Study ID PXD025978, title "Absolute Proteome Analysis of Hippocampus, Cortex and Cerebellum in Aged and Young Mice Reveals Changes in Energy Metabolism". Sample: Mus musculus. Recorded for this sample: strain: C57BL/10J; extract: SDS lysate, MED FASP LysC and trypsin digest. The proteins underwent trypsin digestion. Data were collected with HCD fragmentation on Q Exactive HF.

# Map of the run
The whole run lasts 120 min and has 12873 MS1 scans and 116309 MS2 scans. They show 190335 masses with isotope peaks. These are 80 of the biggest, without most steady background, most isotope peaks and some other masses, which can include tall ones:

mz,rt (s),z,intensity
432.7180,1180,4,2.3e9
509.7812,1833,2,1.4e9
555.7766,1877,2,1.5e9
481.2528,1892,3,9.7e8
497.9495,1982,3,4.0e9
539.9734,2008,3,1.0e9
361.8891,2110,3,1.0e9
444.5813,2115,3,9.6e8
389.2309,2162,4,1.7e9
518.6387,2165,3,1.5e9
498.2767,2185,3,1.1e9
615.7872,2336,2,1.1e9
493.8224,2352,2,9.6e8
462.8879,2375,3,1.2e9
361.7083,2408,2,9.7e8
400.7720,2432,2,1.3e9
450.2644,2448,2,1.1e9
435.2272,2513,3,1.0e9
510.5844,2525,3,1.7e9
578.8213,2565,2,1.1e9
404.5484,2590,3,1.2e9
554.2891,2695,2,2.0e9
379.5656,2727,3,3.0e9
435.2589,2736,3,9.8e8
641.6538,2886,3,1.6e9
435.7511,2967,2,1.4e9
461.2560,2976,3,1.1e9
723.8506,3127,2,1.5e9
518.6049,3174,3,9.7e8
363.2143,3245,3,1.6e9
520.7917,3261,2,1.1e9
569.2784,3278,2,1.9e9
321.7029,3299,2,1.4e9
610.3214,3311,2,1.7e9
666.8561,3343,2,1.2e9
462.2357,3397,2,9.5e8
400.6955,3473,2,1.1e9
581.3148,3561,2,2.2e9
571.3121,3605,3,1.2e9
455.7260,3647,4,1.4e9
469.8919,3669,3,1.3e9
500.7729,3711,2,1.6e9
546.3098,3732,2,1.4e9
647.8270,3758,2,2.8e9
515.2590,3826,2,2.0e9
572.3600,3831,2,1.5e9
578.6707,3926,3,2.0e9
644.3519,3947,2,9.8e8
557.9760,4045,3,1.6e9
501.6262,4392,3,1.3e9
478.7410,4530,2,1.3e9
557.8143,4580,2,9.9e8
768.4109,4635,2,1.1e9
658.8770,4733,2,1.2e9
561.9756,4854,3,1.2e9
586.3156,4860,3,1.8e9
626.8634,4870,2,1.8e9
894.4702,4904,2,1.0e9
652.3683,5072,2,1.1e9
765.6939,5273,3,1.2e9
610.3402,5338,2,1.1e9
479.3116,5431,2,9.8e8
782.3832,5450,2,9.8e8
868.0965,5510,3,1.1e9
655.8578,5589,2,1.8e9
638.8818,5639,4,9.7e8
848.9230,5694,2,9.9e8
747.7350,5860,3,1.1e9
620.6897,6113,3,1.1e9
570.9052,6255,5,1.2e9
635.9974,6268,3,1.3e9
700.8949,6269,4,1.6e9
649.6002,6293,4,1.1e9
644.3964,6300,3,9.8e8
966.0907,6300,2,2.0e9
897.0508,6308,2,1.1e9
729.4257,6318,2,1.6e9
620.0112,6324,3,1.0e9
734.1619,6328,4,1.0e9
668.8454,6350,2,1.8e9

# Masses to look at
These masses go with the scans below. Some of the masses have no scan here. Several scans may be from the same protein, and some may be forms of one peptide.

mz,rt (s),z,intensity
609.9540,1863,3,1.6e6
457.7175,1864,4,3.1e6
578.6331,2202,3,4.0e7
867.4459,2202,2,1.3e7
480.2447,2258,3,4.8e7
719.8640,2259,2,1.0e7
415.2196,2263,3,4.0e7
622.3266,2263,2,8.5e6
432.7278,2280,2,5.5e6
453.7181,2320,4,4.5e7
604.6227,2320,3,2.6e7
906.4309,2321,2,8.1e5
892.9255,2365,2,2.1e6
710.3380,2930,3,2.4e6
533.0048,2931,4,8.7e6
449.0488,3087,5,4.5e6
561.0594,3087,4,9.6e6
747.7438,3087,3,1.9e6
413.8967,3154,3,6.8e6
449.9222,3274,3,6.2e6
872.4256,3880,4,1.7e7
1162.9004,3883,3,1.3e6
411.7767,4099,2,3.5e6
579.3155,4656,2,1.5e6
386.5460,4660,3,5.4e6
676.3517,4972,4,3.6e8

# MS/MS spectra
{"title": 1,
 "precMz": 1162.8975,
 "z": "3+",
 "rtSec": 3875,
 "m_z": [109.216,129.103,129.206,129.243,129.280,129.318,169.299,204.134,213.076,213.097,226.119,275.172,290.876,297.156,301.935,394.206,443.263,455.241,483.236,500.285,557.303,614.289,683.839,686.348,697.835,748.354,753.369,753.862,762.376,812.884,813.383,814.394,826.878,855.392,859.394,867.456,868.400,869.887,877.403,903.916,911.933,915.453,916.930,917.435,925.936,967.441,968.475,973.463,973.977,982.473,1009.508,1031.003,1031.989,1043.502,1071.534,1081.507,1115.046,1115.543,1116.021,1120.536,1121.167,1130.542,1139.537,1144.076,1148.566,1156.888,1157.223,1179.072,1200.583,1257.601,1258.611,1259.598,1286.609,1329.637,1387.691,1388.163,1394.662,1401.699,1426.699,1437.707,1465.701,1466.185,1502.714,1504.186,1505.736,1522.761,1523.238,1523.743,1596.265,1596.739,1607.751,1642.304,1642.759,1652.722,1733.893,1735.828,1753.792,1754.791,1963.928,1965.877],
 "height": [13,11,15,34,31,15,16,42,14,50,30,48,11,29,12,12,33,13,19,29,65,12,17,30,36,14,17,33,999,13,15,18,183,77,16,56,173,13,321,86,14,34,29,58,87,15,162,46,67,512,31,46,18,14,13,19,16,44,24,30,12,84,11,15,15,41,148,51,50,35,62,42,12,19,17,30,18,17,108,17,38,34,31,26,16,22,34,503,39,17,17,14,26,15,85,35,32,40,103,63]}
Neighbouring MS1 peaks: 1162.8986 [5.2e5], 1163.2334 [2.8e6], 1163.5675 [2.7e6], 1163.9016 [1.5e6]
Putative peptide: AGPAWMVTRTEGHEETPLPPAQSQTQEGGPAAGK (secure)
Identified fragments: 129.10 (y1-H2O), 204.13 (y2), 226.12 (b3), 275.17 (y3), 297.16 (b4), 394.21 (int. PPAQ), 443.26 (y5), 455.24 (a5), 483.24 (b5), 500.29 (y6), 557.30 (y7), 686.35 (y8), 697.84 (b13(2+)), 753.37 (y16-H2O(2+)), 753.86 (y16-NH3(2+)), 762.38 (y16(2+)), 814.39 (b8), 826.88 (b15(2+)), 867.46 (y18(2+)), 868.40 (b16-H2O(2+)), 877.40 (b16(2+)), 915.45 (y10), 916.93 (b17-H2O(2+)), 917.44 (b17-H2O(2+) 13C), 925.94 (b17(2+)), 973.46 (b18-H2O(2+)), 973.98 (y20-NH3(2+)), 982.47 (b18(2+)), 1031.00 (b19(2+)), 1043.50 (y11), 1071.53 (b10), 1115.05 (b21(2+)), 1115.54 (y22(2+)), 1130.54 (y12), 1156.89 (p-H2O(3+)), 1157.22 (p-NH3(3+)), 1179.07 (b22(2+)), 1200.58 (b11), 1257.60 (b12), 1258.61 (y13), 1286.61 (b24(2+)), 1329.64 (y14), 1387.69 (y27(2+)), 1394.66 (b13), 1426.70 (y15), 1465.70 (b27(2+)), 1502.71 (y29(2+)), 1505.74 (y16-H2O), 1523.74 (y16), 1733.89 (y18), 1753.79 (b16), 1754.79 (b16 13C), 1963.93 (b18)

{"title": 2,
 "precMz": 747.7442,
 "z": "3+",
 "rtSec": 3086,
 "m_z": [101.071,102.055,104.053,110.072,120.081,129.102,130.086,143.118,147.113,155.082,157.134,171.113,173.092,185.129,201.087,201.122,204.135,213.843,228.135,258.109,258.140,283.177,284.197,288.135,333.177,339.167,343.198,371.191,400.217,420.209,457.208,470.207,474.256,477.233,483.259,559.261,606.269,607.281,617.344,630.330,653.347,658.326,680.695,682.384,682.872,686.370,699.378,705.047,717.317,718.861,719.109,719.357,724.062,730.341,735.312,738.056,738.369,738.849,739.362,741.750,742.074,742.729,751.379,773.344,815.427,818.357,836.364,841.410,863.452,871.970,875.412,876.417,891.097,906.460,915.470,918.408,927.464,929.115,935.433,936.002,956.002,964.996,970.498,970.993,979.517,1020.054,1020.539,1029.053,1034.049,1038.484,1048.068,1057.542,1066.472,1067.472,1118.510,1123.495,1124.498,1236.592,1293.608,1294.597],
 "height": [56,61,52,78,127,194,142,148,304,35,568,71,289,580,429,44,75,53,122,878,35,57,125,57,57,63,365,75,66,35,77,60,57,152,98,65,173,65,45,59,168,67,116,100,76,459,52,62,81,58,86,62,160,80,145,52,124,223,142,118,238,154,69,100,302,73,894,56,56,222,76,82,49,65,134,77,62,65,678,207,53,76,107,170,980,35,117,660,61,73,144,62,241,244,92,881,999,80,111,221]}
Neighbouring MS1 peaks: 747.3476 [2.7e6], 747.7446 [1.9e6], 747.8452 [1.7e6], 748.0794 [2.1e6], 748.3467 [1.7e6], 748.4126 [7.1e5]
Putative peptide: ALVSQLHERAQYVRLGGSEK (secure)
Identified fragments: 101.07 (immonium Q), 102.06 (immonium E), 110.07 (immonium H), 129.10 (y1-H2O), 130.09 (y1-NH3), 147.11 (y1), 157.13 (a2), 173.09 (y3-H2O(2+)), 185.13 (b2), 228.14 (int. LGG), 284.20 (b3), 420.21 (y4), 477.23 (y5), 617.34 (b11(2+)), 653.35 (y17(3+)), 682.38 (y12(2+)), 686.37 (y18(3+)), 724.06 (y19(3+)), 741.75 (p-H2O(3+)), 742.07 (p-NH3(3+)), 815.43 (y14(2+)), 863.45 (y15-NH3(2+)), 871.97 (y15(2+)), 936.00 (y16(2+)), 970.99 (y17-NH3(2+)), 979.52 (y17(2+)), 1020.05 (y18-H2O(2+)), 1020.54 (y18-NH3(2+)), 1029.05 (y18(2+)), 1048.07 (b19(2+))
Further peaks fit a co-eluting peptide: AEGLGMVTEEGSGEK (2+), giving 201.09 (b2), 258.11 (b3), 333.18 (y3), 371.19 (b4), 658.33 (b7), 735.31 (y7), 836.36 (y8), 935.43 (y9), 1066.47 (y10), 1123.50 (y11), 1293.61 (y13)

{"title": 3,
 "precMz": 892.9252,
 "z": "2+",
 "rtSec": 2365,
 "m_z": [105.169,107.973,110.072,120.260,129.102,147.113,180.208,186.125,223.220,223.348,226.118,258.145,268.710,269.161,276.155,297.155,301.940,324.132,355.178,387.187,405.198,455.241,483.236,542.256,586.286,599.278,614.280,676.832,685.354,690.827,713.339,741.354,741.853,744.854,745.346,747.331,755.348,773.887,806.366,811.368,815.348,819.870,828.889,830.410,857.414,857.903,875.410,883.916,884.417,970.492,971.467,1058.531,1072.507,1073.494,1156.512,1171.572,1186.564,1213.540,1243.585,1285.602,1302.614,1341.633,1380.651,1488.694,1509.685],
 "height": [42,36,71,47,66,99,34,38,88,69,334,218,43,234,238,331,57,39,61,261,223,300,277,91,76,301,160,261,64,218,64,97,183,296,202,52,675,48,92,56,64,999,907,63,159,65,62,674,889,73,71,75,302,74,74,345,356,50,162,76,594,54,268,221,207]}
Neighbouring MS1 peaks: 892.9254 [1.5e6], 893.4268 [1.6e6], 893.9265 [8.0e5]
Putative peptide: AGPAWMVTRSEGHEEK (secure)
Identified fragments: 110.07 (immonium H), 129.10 (y1-H2O), 147.11 (y1), 226.12 (b3), 258.15 (y2-H2O), 269.16 (a4), 276.16 (y2), 297.16 (b4), 324.13 (int. EGH), 355.18 (int. PAW), 387.19 (y3-H2O), 405.20 (y3), 455.24 (a5), 483.24 (b5), 542.26 (y4), 586.29 (y10(2+)), 599.28 (y5), 614.28 (b6), 690.83 (b13(2+)), 713.34 (b7), 744.85 (y12(2+)), 755.35 (b14(2+)), 811.37 (b15-NH3(2+)), 815.35 (y7), 819.87 (b15(2+)), 828.89 (y14(2+)), 857.41 (y15(2+)), 883.92 (p-H2O(2+)), 884.42 (p-NH3(2+)), 970.49 (b9), 971.47 (y8), 1072.51 (y9), 1171.57 (y10), 1186.56 (b11), 1243.59 (b12), 1285.60 (y11-NH3), 1302.61 (y11), 1380.65 (b13), 1488.69 (y12), 1509.69 (b14)

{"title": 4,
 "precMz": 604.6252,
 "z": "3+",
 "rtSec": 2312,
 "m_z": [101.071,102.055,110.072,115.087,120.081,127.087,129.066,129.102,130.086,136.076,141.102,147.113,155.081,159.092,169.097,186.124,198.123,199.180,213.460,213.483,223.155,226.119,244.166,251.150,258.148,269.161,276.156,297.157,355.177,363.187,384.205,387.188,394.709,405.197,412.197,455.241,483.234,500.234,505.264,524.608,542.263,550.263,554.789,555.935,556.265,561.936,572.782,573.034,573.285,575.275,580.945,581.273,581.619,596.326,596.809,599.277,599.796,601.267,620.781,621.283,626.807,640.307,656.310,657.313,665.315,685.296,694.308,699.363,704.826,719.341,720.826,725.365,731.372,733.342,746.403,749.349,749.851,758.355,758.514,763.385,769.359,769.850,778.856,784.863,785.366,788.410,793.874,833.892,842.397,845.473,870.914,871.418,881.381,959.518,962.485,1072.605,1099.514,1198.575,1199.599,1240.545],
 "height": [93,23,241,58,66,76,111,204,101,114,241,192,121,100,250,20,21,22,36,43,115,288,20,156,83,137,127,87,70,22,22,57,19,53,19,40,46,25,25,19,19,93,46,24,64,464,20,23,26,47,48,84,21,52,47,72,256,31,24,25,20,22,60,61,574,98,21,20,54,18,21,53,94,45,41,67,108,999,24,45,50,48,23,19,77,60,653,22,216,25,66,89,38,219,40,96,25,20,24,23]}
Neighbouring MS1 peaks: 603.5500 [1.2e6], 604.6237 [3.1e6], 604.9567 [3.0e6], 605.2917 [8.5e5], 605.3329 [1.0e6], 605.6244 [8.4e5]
Putative peptide: AGPAWMVTRNEGHEEK (secure)
Identified fragments: 101.07 (a2), 102.06 (immonium E), 110.07 (immonium H), 127.09 (int. GP-CO), 129.07 (b2), 129.10 (y1-H2O), 130.09 (y1-NH3), 141.10 (int. PA-CO), 147.11 (y1), 155.08 (int. GP), 159.09 (immonium W), 169.10 (int. PA), 198.12 (a3), 226.12 (b3), 258.15 (y2-H2O), 269.16 (a4), 276.16 (y2), 297.16 (b4), 355.18 (int. PAW), 387.19 (y3-H2O), 405.20 (y3), 412.20 (int. GPAW), 455.24 (a5), 483.23 (b5), 542.26 (y4), 550.26 (y9(2+)), 561.94 (y14(3+)), 580.95 (y15(3+)), 581.27 (y5-H2O), 599.28 (y5), 599.80 (y10(2+)), 626.81 (b12-H2O(2+)), 656.31 (y11-H2O(2+)), 665.32 (y11(2+)), 749.35 (y12-H2O(2+)), 749.85 (y12-NH3(2+)), 758.36 (y12(2+)), 784.86 (y13-H2O(2+)), 785.37 (y13-NH3(2+)), 793.87 (y13(2+)), 833.89 (y14-NH3(2+)), 842.40 (y14(2+)), 870.91 (y15(2+)), 871.42 (y15(2+) 13C), 1099.51 (y9), 1198.58 (y10)

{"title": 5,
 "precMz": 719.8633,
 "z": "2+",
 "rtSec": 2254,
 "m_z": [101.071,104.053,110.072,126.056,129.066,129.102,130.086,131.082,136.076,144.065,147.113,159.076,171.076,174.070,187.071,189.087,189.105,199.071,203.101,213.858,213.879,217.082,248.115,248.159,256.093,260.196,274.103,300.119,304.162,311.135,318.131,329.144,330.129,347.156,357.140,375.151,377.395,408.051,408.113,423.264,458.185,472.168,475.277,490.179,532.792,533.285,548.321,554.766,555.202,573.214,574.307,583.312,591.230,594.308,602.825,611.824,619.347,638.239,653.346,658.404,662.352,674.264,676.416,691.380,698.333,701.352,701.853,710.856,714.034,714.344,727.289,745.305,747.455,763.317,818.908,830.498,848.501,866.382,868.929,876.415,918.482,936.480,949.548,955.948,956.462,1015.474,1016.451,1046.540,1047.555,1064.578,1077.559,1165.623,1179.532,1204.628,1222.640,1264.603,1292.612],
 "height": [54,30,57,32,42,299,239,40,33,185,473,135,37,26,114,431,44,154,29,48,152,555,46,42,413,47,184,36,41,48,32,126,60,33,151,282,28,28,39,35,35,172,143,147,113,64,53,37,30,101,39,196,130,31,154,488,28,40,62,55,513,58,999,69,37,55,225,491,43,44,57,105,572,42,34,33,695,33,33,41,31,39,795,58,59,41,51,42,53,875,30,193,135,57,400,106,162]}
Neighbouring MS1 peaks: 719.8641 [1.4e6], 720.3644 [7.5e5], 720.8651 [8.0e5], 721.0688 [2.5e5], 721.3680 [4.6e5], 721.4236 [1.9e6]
Putative peptide: DTGTDTTAPRYLK (secure)
Identified fragments: 129.10 (y1-H2O), 130.09 (y1-NH3), 131.08 (int. TG-CO), 136.08 (immonium Y), 147.11 (y1), 159.08 (int. TG), 189.09 (a2), 199.07 (b2-H2O), 203.10 (int. TT), 217.08 (b2), 256.09 (b3-H2O), 260.20 (y2), 274.10 (b3), 300.12 (int. TDT-H2O), 318.13 (int. TDT), 347.16 (a4), 357.14 (b4-H2O), 375.15 (b4), 423.26 (y3), 472.17 (b5-H2O), 475.28 (y8(2+)), 490.18 (b5), 532.79 (y9(2+)), 573.21 (b6-H2O), 574.31 (y10-H2O(2+)), 583.31 (y10(2+)), 591.23 (b6), 602.83 (y11-H2O(2+)), 611.82 (y11(2+)), 653.35 (y12-H2O(2+)), 662.35 (y12(2+)), 674.26 (b7-H2O), 676.42 (y5), 710.86 (p-H2O(2+)), 745.31 (b8-H2O), 747.46 (y6), 763.32 (b8), 830.50 (y7-H2O), 848.50 (y7), 949.55 (y8), 1047.56 (y9-NH3), 1064.58 (y9), 1165.62 (y10), 1179.53 (b11), 1204.63 (y11-H2O), 1222.64 (y11), 1292.61 (b12)

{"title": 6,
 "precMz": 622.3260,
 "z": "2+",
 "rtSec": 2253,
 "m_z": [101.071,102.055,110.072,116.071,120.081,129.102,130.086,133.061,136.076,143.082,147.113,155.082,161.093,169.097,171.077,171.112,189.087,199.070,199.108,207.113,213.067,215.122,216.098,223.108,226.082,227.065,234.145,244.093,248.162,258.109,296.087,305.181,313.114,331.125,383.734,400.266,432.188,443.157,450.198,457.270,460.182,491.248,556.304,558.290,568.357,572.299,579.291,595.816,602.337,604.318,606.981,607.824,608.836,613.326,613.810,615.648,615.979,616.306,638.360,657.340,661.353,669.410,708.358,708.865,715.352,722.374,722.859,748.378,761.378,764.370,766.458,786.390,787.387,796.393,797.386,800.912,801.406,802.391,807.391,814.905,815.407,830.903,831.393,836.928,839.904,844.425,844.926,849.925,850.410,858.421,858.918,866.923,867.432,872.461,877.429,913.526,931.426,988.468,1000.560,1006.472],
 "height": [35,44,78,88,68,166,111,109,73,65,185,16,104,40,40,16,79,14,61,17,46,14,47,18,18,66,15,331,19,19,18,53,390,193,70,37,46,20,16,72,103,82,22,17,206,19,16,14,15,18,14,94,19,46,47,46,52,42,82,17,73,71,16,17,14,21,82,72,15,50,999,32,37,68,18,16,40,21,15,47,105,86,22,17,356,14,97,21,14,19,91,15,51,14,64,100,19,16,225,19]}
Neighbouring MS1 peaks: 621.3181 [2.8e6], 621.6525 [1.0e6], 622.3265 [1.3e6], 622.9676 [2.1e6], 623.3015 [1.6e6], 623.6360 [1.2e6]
Putative peptide: DQSFPTPAPRK (secure)
Identified fragments: 101.07 (immonium Q), 120.08 (immonium F), 129.10 (y1-H2O), 130.09 (y1-NH3), 147.11 (y1), 169.10 (int. PA), 171.11 (int. PT-CO), 199.11 (int. PT), 216.10 (a2), 226.08 (b2-H2O), 227.07 (b2-NH3), 244.09 (b2), 313.11 (b3-H2O), 331.13 (b3), 383.73 (y7(2+)), 400.27 (y3), 457.27 (y8(2+)), 460.18 (b4-H2O), 556.30 (y10-NH3(2+)), 568.36 (y5), 613.33 (p-H2O(2+)), 613.81 (p-NH3(2+)), 669.41 (y6), 766.46 (y7), 913.53 (y8), 1000.56 (y9)
Further peaks fit a co-eluting peptide: STSFRQGPEESGLGEGTK (3+), giving 189.09 (b2), 248.16 (y2), 305.18 (y3), 491.25 (y5), 579.29 (b5), 661.35 (y7), 764.37 (b7), 877.43 (y9), 1006.47 (y10)

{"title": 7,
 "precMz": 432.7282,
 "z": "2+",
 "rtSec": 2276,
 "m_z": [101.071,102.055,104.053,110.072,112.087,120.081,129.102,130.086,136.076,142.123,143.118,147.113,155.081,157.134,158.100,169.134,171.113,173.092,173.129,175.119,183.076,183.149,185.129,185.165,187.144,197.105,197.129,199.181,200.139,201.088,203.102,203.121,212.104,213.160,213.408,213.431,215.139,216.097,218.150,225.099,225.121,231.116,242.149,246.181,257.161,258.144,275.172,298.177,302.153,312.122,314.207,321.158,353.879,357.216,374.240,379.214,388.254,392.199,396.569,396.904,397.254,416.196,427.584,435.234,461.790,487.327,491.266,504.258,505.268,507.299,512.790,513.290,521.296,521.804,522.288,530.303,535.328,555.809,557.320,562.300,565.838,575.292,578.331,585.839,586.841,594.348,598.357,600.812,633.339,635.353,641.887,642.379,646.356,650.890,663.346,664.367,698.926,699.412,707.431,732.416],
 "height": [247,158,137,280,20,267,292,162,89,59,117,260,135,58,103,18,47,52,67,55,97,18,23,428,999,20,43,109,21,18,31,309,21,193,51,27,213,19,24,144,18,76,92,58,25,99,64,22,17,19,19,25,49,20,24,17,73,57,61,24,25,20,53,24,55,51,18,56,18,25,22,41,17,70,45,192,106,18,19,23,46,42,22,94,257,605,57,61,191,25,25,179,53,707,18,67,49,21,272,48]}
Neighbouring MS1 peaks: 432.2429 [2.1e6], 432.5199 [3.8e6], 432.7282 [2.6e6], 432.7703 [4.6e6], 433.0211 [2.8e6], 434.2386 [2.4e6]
Putative peptide: MVAAVACAK picked at isotope +1 (probable); else EAEFLQK (outside chance)
Identified fragments (first sequence): 104.05 (immonium M), 129.10 (y1-H2O), 130.09 (y1-NH3), 147.11 (y1), 200.14 (y2-H2O), 203.12 (a2), 218.15 (y2), 231.12 (b2), 302.15 (b3), 321.16 (y3), 392.20 (y4), 491.27 (y5), 562.30 (y6), 633.34 (y7)

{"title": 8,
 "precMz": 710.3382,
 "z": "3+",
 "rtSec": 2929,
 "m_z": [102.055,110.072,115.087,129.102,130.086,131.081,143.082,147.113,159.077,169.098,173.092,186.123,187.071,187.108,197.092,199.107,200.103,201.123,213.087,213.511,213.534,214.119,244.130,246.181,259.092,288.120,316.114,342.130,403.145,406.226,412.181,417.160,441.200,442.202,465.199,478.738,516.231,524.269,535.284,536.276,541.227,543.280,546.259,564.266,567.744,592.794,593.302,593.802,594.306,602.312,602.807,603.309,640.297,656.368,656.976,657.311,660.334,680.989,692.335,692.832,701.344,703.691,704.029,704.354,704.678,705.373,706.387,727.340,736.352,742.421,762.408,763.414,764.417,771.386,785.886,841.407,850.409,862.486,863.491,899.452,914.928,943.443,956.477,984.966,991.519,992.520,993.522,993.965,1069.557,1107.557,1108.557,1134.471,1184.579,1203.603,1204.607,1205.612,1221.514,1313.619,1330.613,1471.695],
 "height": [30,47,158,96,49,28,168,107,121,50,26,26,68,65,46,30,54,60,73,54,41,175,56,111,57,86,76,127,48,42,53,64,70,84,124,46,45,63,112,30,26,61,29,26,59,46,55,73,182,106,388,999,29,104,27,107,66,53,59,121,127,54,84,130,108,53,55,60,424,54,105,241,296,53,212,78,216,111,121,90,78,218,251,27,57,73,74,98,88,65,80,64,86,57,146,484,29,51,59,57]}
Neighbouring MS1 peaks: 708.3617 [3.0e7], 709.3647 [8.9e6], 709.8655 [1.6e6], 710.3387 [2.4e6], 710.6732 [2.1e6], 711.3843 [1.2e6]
Putative peptide: AATGEEVSAEDLGGADLHCRK (secure)
Identified fragments: 102.06 (immonium E), 110.07 (immonium H), 115.09 (a2), 129.10 (y1-H2O), 130.09 (y1-NH3), 143.08 (b2), 147.11 (y1), 244.13 (b3), 288.12 (int. TGE), 316.11 (int. GEE), 403.15 (int. SAED), 406.23 (y3), 412.18 (b5-H2O), 417.16 (int. TGEE), 478.74 (y9(2+)), 535.28 (y10(2+)), 541.23 (b6-H2O), 543.28 (y4), 592.79 (y11(2+)), 640.30 (b7-H2O), 656.37 (y5), 657.31 (y12(2+)), 692.83 (y13(2+)), 727.34 (b8-H2O), 736.35 (y14(2+)), 771.39 (y6), 785.89 (y15(2+)), 841.41 (y16-H2O(2+)), 850.41 (y16(2+)), 899.45 (y8), 914.93 (y17(2+)), 943.44 (y18(2+)), 956.48 (y9), 984.97 (y19-H2O(2+)), 993.97 (y19(2+)), 1069.56 (y10), 1184.58 (y11), 1313.62 (y12), 1471.70 (y14)

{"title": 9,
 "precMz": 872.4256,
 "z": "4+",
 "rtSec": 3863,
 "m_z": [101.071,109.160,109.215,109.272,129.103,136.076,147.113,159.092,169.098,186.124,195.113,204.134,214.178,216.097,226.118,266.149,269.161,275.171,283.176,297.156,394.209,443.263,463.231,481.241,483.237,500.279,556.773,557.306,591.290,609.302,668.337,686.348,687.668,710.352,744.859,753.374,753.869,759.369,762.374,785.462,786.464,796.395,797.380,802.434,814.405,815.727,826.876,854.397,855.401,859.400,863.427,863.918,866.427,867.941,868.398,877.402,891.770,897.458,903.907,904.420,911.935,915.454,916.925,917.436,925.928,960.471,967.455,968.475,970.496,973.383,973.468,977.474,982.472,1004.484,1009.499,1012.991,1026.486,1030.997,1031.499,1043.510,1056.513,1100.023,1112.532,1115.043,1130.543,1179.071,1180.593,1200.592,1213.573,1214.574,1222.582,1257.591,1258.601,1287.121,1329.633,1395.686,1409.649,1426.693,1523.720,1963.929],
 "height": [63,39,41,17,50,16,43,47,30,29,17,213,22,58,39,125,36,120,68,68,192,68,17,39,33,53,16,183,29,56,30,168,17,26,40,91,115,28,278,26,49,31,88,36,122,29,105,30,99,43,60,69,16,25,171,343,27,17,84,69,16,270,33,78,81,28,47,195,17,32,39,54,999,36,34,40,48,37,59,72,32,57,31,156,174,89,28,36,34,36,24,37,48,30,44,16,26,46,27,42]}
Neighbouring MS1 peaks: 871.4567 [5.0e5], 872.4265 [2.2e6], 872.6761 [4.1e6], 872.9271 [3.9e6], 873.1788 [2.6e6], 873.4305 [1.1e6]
Same neutral mass as scan 1, at another charge and at about the same time. Shared peaks include that scan's y8, y10, y11, y12, y13, y14, y15 and y16(2+).
Putative peptide: AGPAWMVTRTEGHEETPLPPAQSQTQEGGPAAGK (secure)
Identified fragments: 101.07 (a2), 129.10 (y1-H2O), 147.11 (y1), 159.09 (immonium W), 169.10 (int. PA), 186.12 (y2-H2O), 195.11 (int. PP), 204.13 (y2), 216.10 (int. QS), 226.12 (b3), 266.15 (int. PPA), 269.16 (a4), 275.17 (y3), 297.16 (b4), 394.21 (int. PPAQ), 443.26 (y5), 481.24 (int. PPAQS), 483.24 (b5), 500.28 (y6), 556.77 (y12-H2O(2+)), 557.31 (y7), 609.30 (int. PPAQSQ), 668.34 (y8-H2O), 686.35 (y8), 687.67 (b19(3+)), 753.37 (y16-H2O(2+)), 753.87 (y16-NH3(2+)), 762.37 (y16(2+)), 797.38 (y9-NH3), 826.88 (b15(2+)), 868.40 (b16-H2O(2+)), 877.40 (b16(2+)), 891.77 (b25(3+)), 915.45 (y10), 916.93 (b17-H2O(2+)), 925.93 (b17(2+)), 970.50 (b9), 973.47 (b18-H2O(2+)), 977.47 (b27(3+)), 982.47 (b18(2+)), 1026.49 (y11-NH3), 1031.00 (b19(2+)), 1031.50 (b19(2+) 13C), 1043.51 (y11), 1112.53 (y12-H2O), 1115.04 (b21(2+)), 1130.54 (y12), 1179.07 (b22(2+)), 1200.59 (b11), 1213.57 (b23-H2O(2+)), 1222.58 (b23(2+)), 1257.59 (b12), 1258.60 (y13), 1329.63 (y14), 1409.65 (y15-NH3), 1426.69 (y15), 1523.72 (b14), 1963.93 (b18)

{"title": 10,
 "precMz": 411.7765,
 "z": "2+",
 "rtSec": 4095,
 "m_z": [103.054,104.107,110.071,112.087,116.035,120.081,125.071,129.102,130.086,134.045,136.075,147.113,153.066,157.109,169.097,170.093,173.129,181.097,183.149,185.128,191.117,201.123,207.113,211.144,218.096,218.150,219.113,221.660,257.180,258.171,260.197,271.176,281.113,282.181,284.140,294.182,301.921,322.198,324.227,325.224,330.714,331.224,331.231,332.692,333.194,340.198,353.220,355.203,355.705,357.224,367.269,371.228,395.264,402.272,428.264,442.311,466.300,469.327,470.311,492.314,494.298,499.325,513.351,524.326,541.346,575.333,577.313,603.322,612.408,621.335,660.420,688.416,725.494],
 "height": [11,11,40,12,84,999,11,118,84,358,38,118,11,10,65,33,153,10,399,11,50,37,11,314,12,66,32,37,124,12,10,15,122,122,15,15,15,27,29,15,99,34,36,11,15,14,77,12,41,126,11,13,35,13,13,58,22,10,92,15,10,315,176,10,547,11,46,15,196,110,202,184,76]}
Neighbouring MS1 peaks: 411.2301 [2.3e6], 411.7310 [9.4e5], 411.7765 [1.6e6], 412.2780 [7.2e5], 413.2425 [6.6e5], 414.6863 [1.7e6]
Putative peptide: PIIPALAK (secure)
Identified fragments: 129.10 (y1-H2O), 130.09 (y1-NH3), 147.11 (y1), 183.15 (a2), 201.12 (y2-NH3), 211.14 (b2), 218.15 (y2), 282.18 (int. IPA), 324.23 (b3), 331.23 (y3), 353.22 (int. PALA), 395.26 (int. IIPA), 402.27 (y4), 492.31 (b5), 499.33 (y5), 612.41 (y6), 725.49 (y7)

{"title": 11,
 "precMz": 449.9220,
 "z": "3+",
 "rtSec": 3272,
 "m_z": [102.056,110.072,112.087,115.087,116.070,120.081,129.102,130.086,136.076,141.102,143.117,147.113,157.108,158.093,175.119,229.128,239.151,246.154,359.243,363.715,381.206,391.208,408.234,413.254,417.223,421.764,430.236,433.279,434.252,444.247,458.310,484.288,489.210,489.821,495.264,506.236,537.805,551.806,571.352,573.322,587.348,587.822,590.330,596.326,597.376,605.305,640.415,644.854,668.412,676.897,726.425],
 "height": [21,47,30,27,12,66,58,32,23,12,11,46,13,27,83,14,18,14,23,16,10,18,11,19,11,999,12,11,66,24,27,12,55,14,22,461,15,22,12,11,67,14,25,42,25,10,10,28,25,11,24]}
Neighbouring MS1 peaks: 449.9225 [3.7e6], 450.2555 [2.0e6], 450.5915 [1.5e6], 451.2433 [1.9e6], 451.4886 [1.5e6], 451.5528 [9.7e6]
Putative peptide: RSFDVREVIAR (secure)
Identified fragments: 102.06 (immonium E), 112.09 (immonium R-NH3), 120.08 (immonium F), 157.11 (y1-H2O), 158.09 (y1-NH3), 175.12 (y1), 229.13 (y2-NH3), 246.15 (y2), 359.24 (y3), 363.72 (y6-NH3(2+)), 381.21 (b6(2+)), 391.21 (b3), 413.25 (y7-NH3(2+)), 421.76 (y7(2+)), 444.25 (p-NH3(3+)), 458.31 (y4), 484.29 (int. VREV), 489.21 (b4-NH3), 495.26 (b8(2+)), 506.24 (b4), 551.81 (b9(2+)), 587.35 (y5), 587.82 (y10-NH3(2+)), 596.33 (y10(2+)), 605.31 (b5), 726.43 (y6-NH3)

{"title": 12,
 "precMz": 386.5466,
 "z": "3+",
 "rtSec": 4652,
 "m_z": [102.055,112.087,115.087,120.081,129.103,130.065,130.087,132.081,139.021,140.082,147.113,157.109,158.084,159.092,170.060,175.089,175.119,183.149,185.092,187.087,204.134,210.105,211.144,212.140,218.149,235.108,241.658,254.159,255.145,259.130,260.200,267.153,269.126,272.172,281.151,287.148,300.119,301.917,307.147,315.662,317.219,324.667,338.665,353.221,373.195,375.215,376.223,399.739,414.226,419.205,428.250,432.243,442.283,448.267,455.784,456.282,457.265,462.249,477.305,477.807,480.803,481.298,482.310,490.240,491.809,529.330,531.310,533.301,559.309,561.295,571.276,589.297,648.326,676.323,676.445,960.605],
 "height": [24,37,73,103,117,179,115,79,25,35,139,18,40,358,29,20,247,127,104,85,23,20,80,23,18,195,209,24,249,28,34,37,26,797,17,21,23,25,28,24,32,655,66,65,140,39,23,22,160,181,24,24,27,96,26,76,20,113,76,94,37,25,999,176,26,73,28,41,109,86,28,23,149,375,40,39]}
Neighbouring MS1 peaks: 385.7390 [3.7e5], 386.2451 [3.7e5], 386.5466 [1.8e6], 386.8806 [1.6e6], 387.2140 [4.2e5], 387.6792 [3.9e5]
Putative peptide: DFRAWPLPR (secure)
Identified fragments: 112.09 (immonium R-NH3), 120.08 (immonium F), 157.11 (y1-H2O), 159.09 (immonium W), 175.12 (y1), 183.15 (int. PL-CO), 210.11 (b3(2+)), 211.14 (int. PL), 235.11 (a2), 241.66 (y4(2+)), 254.16 (y2-H2O), 255.15 (y2-NH3), 272.17 (y2), 338.67 (b5(2+)), 375.22 (int. FRA), 414.23 (int. RAW), 419.21 (b3), 448.27 (y7(2+)), 462.25 (a4), 482.31 (y4), 490.24 (b4), 561.30 (int. FRAW), 648.33 (a5), 676.32 (b5)

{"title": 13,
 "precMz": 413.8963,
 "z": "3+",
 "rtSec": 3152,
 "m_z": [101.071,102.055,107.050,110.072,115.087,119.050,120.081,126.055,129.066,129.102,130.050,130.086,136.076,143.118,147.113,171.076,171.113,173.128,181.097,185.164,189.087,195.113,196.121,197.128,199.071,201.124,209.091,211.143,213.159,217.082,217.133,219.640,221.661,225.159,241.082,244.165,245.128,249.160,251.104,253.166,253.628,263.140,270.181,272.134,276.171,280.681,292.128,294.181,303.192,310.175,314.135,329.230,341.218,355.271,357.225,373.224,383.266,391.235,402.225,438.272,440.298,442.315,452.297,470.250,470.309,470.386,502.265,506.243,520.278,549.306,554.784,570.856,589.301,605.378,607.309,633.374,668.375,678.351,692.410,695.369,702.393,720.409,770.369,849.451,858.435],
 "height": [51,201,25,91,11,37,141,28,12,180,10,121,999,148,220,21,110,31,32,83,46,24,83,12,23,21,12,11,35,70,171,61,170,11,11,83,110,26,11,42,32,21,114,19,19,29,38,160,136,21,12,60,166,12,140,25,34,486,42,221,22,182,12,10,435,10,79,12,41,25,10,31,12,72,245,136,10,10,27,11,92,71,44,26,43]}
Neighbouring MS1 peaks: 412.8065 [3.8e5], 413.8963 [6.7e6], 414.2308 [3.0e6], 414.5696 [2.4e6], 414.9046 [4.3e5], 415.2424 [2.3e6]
Putative peptide: IRSLYSEPFK (secure)
Identified fragments: 102.06 (immonium E), 120.08 (immonium F), 129.10 (y1-H2O), 130.09 (y1-NH3), 136.08 (immonium Y), 147.11 (y1), 173.13 (int. SL-CO), 189.09 (int. SE-CO), 196.12 (y3(2+)), 199.07 (int. SE-H2O), 201.12 (int. SL), 217.08 (int. SE), 217.13 (int. PF-CO), 245.13 (int. PF), 251.10 (int. YS), 253.17 (b2-NH3), 276.17 (y2-H2O), 294.18 (y2), 314.14 (int. SEP), 329.23 (a3), 357.23 (b3), 373.22 (y3-H2O), 391.24 (y3), 442.32 (a4), 452.30 (b4-H2O), 470.31 (b4), 502.27 (y4-H2O), 520.28 (y4), 589.30 (y5-H2O), 605.38 (a5), 607.31 (y5), 633.37 (b5), 692.41 (a6), 702.39 (b6-H2O), 720.41 (b6), 770.37 (y6), 849.45 (b7)

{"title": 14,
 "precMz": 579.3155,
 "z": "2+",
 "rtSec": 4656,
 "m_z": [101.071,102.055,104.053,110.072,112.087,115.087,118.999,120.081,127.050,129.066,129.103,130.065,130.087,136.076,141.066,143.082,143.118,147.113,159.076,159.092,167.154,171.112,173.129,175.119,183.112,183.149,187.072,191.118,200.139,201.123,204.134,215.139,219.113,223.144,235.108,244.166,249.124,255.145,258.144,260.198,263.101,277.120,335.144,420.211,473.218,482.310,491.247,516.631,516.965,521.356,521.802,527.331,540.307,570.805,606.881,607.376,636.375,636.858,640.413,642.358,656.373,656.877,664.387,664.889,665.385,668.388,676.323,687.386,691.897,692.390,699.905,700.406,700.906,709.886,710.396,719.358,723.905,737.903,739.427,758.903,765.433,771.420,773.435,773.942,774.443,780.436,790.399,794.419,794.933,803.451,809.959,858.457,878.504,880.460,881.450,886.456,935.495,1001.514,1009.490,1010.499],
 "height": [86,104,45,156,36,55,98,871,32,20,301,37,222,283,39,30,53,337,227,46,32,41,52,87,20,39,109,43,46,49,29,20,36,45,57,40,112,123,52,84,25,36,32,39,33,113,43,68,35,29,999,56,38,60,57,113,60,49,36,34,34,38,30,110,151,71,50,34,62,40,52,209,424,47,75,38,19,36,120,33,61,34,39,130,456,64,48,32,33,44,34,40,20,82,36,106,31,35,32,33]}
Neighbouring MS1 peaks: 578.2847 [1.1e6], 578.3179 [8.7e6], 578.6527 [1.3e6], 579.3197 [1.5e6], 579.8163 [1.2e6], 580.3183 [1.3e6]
The same neutral mass as scan 12, in a different charge state and at about the same time. Recurring here: scan 12's b5, y1 and y4.
Putative peptide: DFRAWPLPR (secure)
Identified fragments: 112.09 (immonium R-NH3), 120.08 (immonium F), 159.09 (immonium W), 175.12 (y1), 235.11 (a2), 255.15 (y2-NH3), 263.10 (b2), 473.22 (b4-NH3), 482.31 (y4), 521.80 (y8(2+)), 570.81 (p-NH3(2+)), 668.39 (y5), 676.32 (b5), 739.43 (y6), 878.50 (y7-NH3), 886.46 (b7)

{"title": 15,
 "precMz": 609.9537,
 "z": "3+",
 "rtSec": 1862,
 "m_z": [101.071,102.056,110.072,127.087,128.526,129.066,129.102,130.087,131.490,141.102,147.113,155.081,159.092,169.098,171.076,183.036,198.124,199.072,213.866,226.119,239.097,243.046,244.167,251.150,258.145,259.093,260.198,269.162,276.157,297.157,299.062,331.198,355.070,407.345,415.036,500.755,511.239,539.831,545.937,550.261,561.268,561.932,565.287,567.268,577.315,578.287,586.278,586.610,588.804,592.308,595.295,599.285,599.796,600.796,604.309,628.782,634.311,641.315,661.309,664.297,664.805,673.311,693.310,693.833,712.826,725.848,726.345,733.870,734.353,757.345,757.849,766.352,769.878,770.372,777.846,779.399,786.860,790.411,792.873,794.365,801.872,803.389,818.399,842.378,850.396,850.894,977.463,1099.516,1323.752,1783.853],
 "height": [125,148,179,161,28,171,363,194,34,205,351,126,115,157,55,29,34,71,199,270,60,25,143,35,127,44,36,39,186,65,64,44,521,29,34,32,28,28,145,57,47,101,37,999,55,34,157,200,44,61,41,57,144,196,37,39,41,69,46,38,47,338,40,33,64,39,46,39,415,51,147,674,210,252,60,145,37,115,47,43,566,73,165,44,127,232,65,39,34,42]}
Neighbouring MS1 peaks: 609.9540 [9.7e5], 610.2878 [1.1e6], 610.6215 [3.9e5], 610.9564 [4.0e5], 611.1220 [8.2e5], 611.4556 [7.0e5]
Compared with scan 4, the neutral mass is about 15.99 Da heavier. Recurring here: that scan's b3, b4, y1, y2, y5, y9, y9(2+) and y10(2+). Shifted by that mass, divided by the ion's charge: scan 4's y11(2+) to 673.31, y12(2+) to 766.35, y13(2+) to 801.87, y14(2+) to 850.40, y14(3+) to 567.27.
Putative peptide: AGPAWM(ox)VTRNEGHEEK (secure)
Identified fragments: 101.07 (a2), 102.06 (immonium E), 110.07 (immonium H), 129.07 (b2), 129.10 (y1-H2O), 130.09 (y1-NH3), 147.11 (y1), 159.09 (immonium W), 198.12 (a3), 226.12 (b3), 258.15 (y2-H2O), 269.16 (a4), 276.16 (y2), 297.16 (b4), 550.26 (y9(2+)), 567.27 (y14(3+)), 586.28 (y15(3+)), 586.61 (y15(3+) 13C), 599.29 (y5), 599.80 (y10(2+)), 641.32 (y11-CH4SO(2+)), 664.81 (y11-NH3(2+)), 673.31 (y11(2+)), 734.35 (y12-CH4SO(2+)), 757.35 (y12-H2O(2+)), 766.35 (y12(2+)), 769.88 (y13-CH4SO(2+)), 792.87 (y13-H2O(2+)), 801.87 (y13(2+)), 818.40 (y14-CH4SO(2+)), 850.40 (y14(2+)), 850.89 (y14(2+) 13C), 1099.52 (y9)

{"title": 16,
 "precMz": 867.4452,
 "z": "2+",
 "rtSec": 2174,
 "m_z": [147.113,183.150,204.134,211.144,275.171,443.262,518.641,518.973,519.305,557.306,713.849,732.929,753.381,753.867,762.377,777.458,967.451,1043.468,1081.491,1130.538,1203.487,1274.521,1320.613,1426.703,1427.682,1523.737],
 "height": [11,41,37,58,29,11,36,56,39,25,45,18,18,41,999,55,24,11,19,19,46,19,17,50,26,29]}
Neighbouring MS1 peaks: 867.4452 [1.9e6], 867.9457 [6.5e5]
Relative to scan 1, the neutral mass is about 1752.79 Da lighter. Shared peaks include scan 1's y2, y3, y5, y7, y12, y15, y16 and y16(2+).
Putative peptide: PLPPAQSQTQEGGPAAGK (probable)
Identified fragments: 147.11 (y1), 183.15 (a2), 204.13 (y2), 211.14 (b2), 275.17 (y3), 443.26 (y5), 557.31 (y7), 713.85 (y15(2+)), 753.38 (y16-H2O(2+)), 753.87 (y16-NH3(2+)), 762.38 (y16(2+)), 1130.54 (y12), 1426.70 (y15), 1523.74 (y16)

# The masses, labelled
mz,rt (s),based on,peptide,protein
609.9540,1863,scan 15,AGPAWM(ox)VTRNEGHEEK,Map6
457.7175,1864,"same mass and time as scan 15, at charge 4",AGPAWM(ox)VTRNEGHEEK,Map6
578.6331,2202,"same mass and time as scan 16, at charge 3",PLPPAQSQTQEGGPAAGK,Map6
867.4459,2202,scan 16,PLPPAQSQTQEGGPAAGK,Map6
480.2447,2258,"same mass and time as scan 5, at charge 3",DTGTDTTAPRYLK,Map6
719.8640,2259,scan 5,DTGTDTTAPRYLK,Map6
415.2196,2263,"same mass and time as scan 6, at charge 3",DQSFPTPAPRK,Map6
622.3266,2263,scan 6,DQSFPTPAPRK,Map6
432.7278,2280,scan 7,MVAAVACAK picked at isotope +1,Mccc2
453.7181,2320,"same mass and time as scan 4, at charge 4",AGPAWMVTRNEGHEEK,Map6
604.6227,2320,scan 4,AGPAWMVTRNEGHEEK,Map6
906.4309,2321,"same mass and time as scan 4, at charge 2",AGPAWMVTRNEGHEEK,Map6
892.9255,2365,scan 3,AGPAWMVTRSEGHEEK,Map6
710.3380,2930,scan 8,AATGEEVSAEDLGGADLHCRK,Mccc2
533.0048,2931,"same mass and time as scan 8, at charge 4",AATGEEVSAEDLGGADLHCRK,Mccc2
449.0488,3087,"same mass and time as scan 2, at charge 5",ALVSQLHERAQYVRLGGSEK,Mccc2
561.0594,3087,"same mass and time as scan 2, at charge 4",ALVSQLHERAQYVRLGGSEK,Mccc2
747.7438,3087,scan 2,ALVSQLHERAQYVRLGGSEK,Mccc2
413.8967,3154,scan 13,IRSLYSEPFK,Map6
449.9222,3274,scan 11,RSFDVREVIAR,Mccc2
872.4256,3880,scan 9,AGPAWMVTRTEGHEETPLPPAQSQTQEGGPAAGK,Map6
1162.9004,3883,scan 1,AGPAWMVTRTEGHEETPLPPAQSQTQEGGPAAGK,Map6
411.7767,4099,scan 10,PIIPALAK,Map6
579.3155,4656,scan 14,DFRAWPLPR,Map6
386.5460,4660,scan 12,DFRAWPLPR,Map6
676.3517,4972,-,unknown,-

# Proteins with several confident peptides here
- Scans 1, 3, 4, 5, 6, 9, 10, 12, 13, 14, 15 and 16: 9 peptides of Microtubule-associated protein 6 (Map6, Q7TSJ2). These scans cover residues 157-165, 239-272, 285-300, 331-364, 489-498, 707-717, 773-785 and 811-818 of its 906 residues.
- Scans 2, 7, 8 and 11: 4 peptides of Methylcrotonoyl-CoA carboxylase beta chain, mitochondrial (Mccc2, Q3ULD5). These scans cover residues 51-70, 249-269, 327-337 and 425-433 of its 563 residues.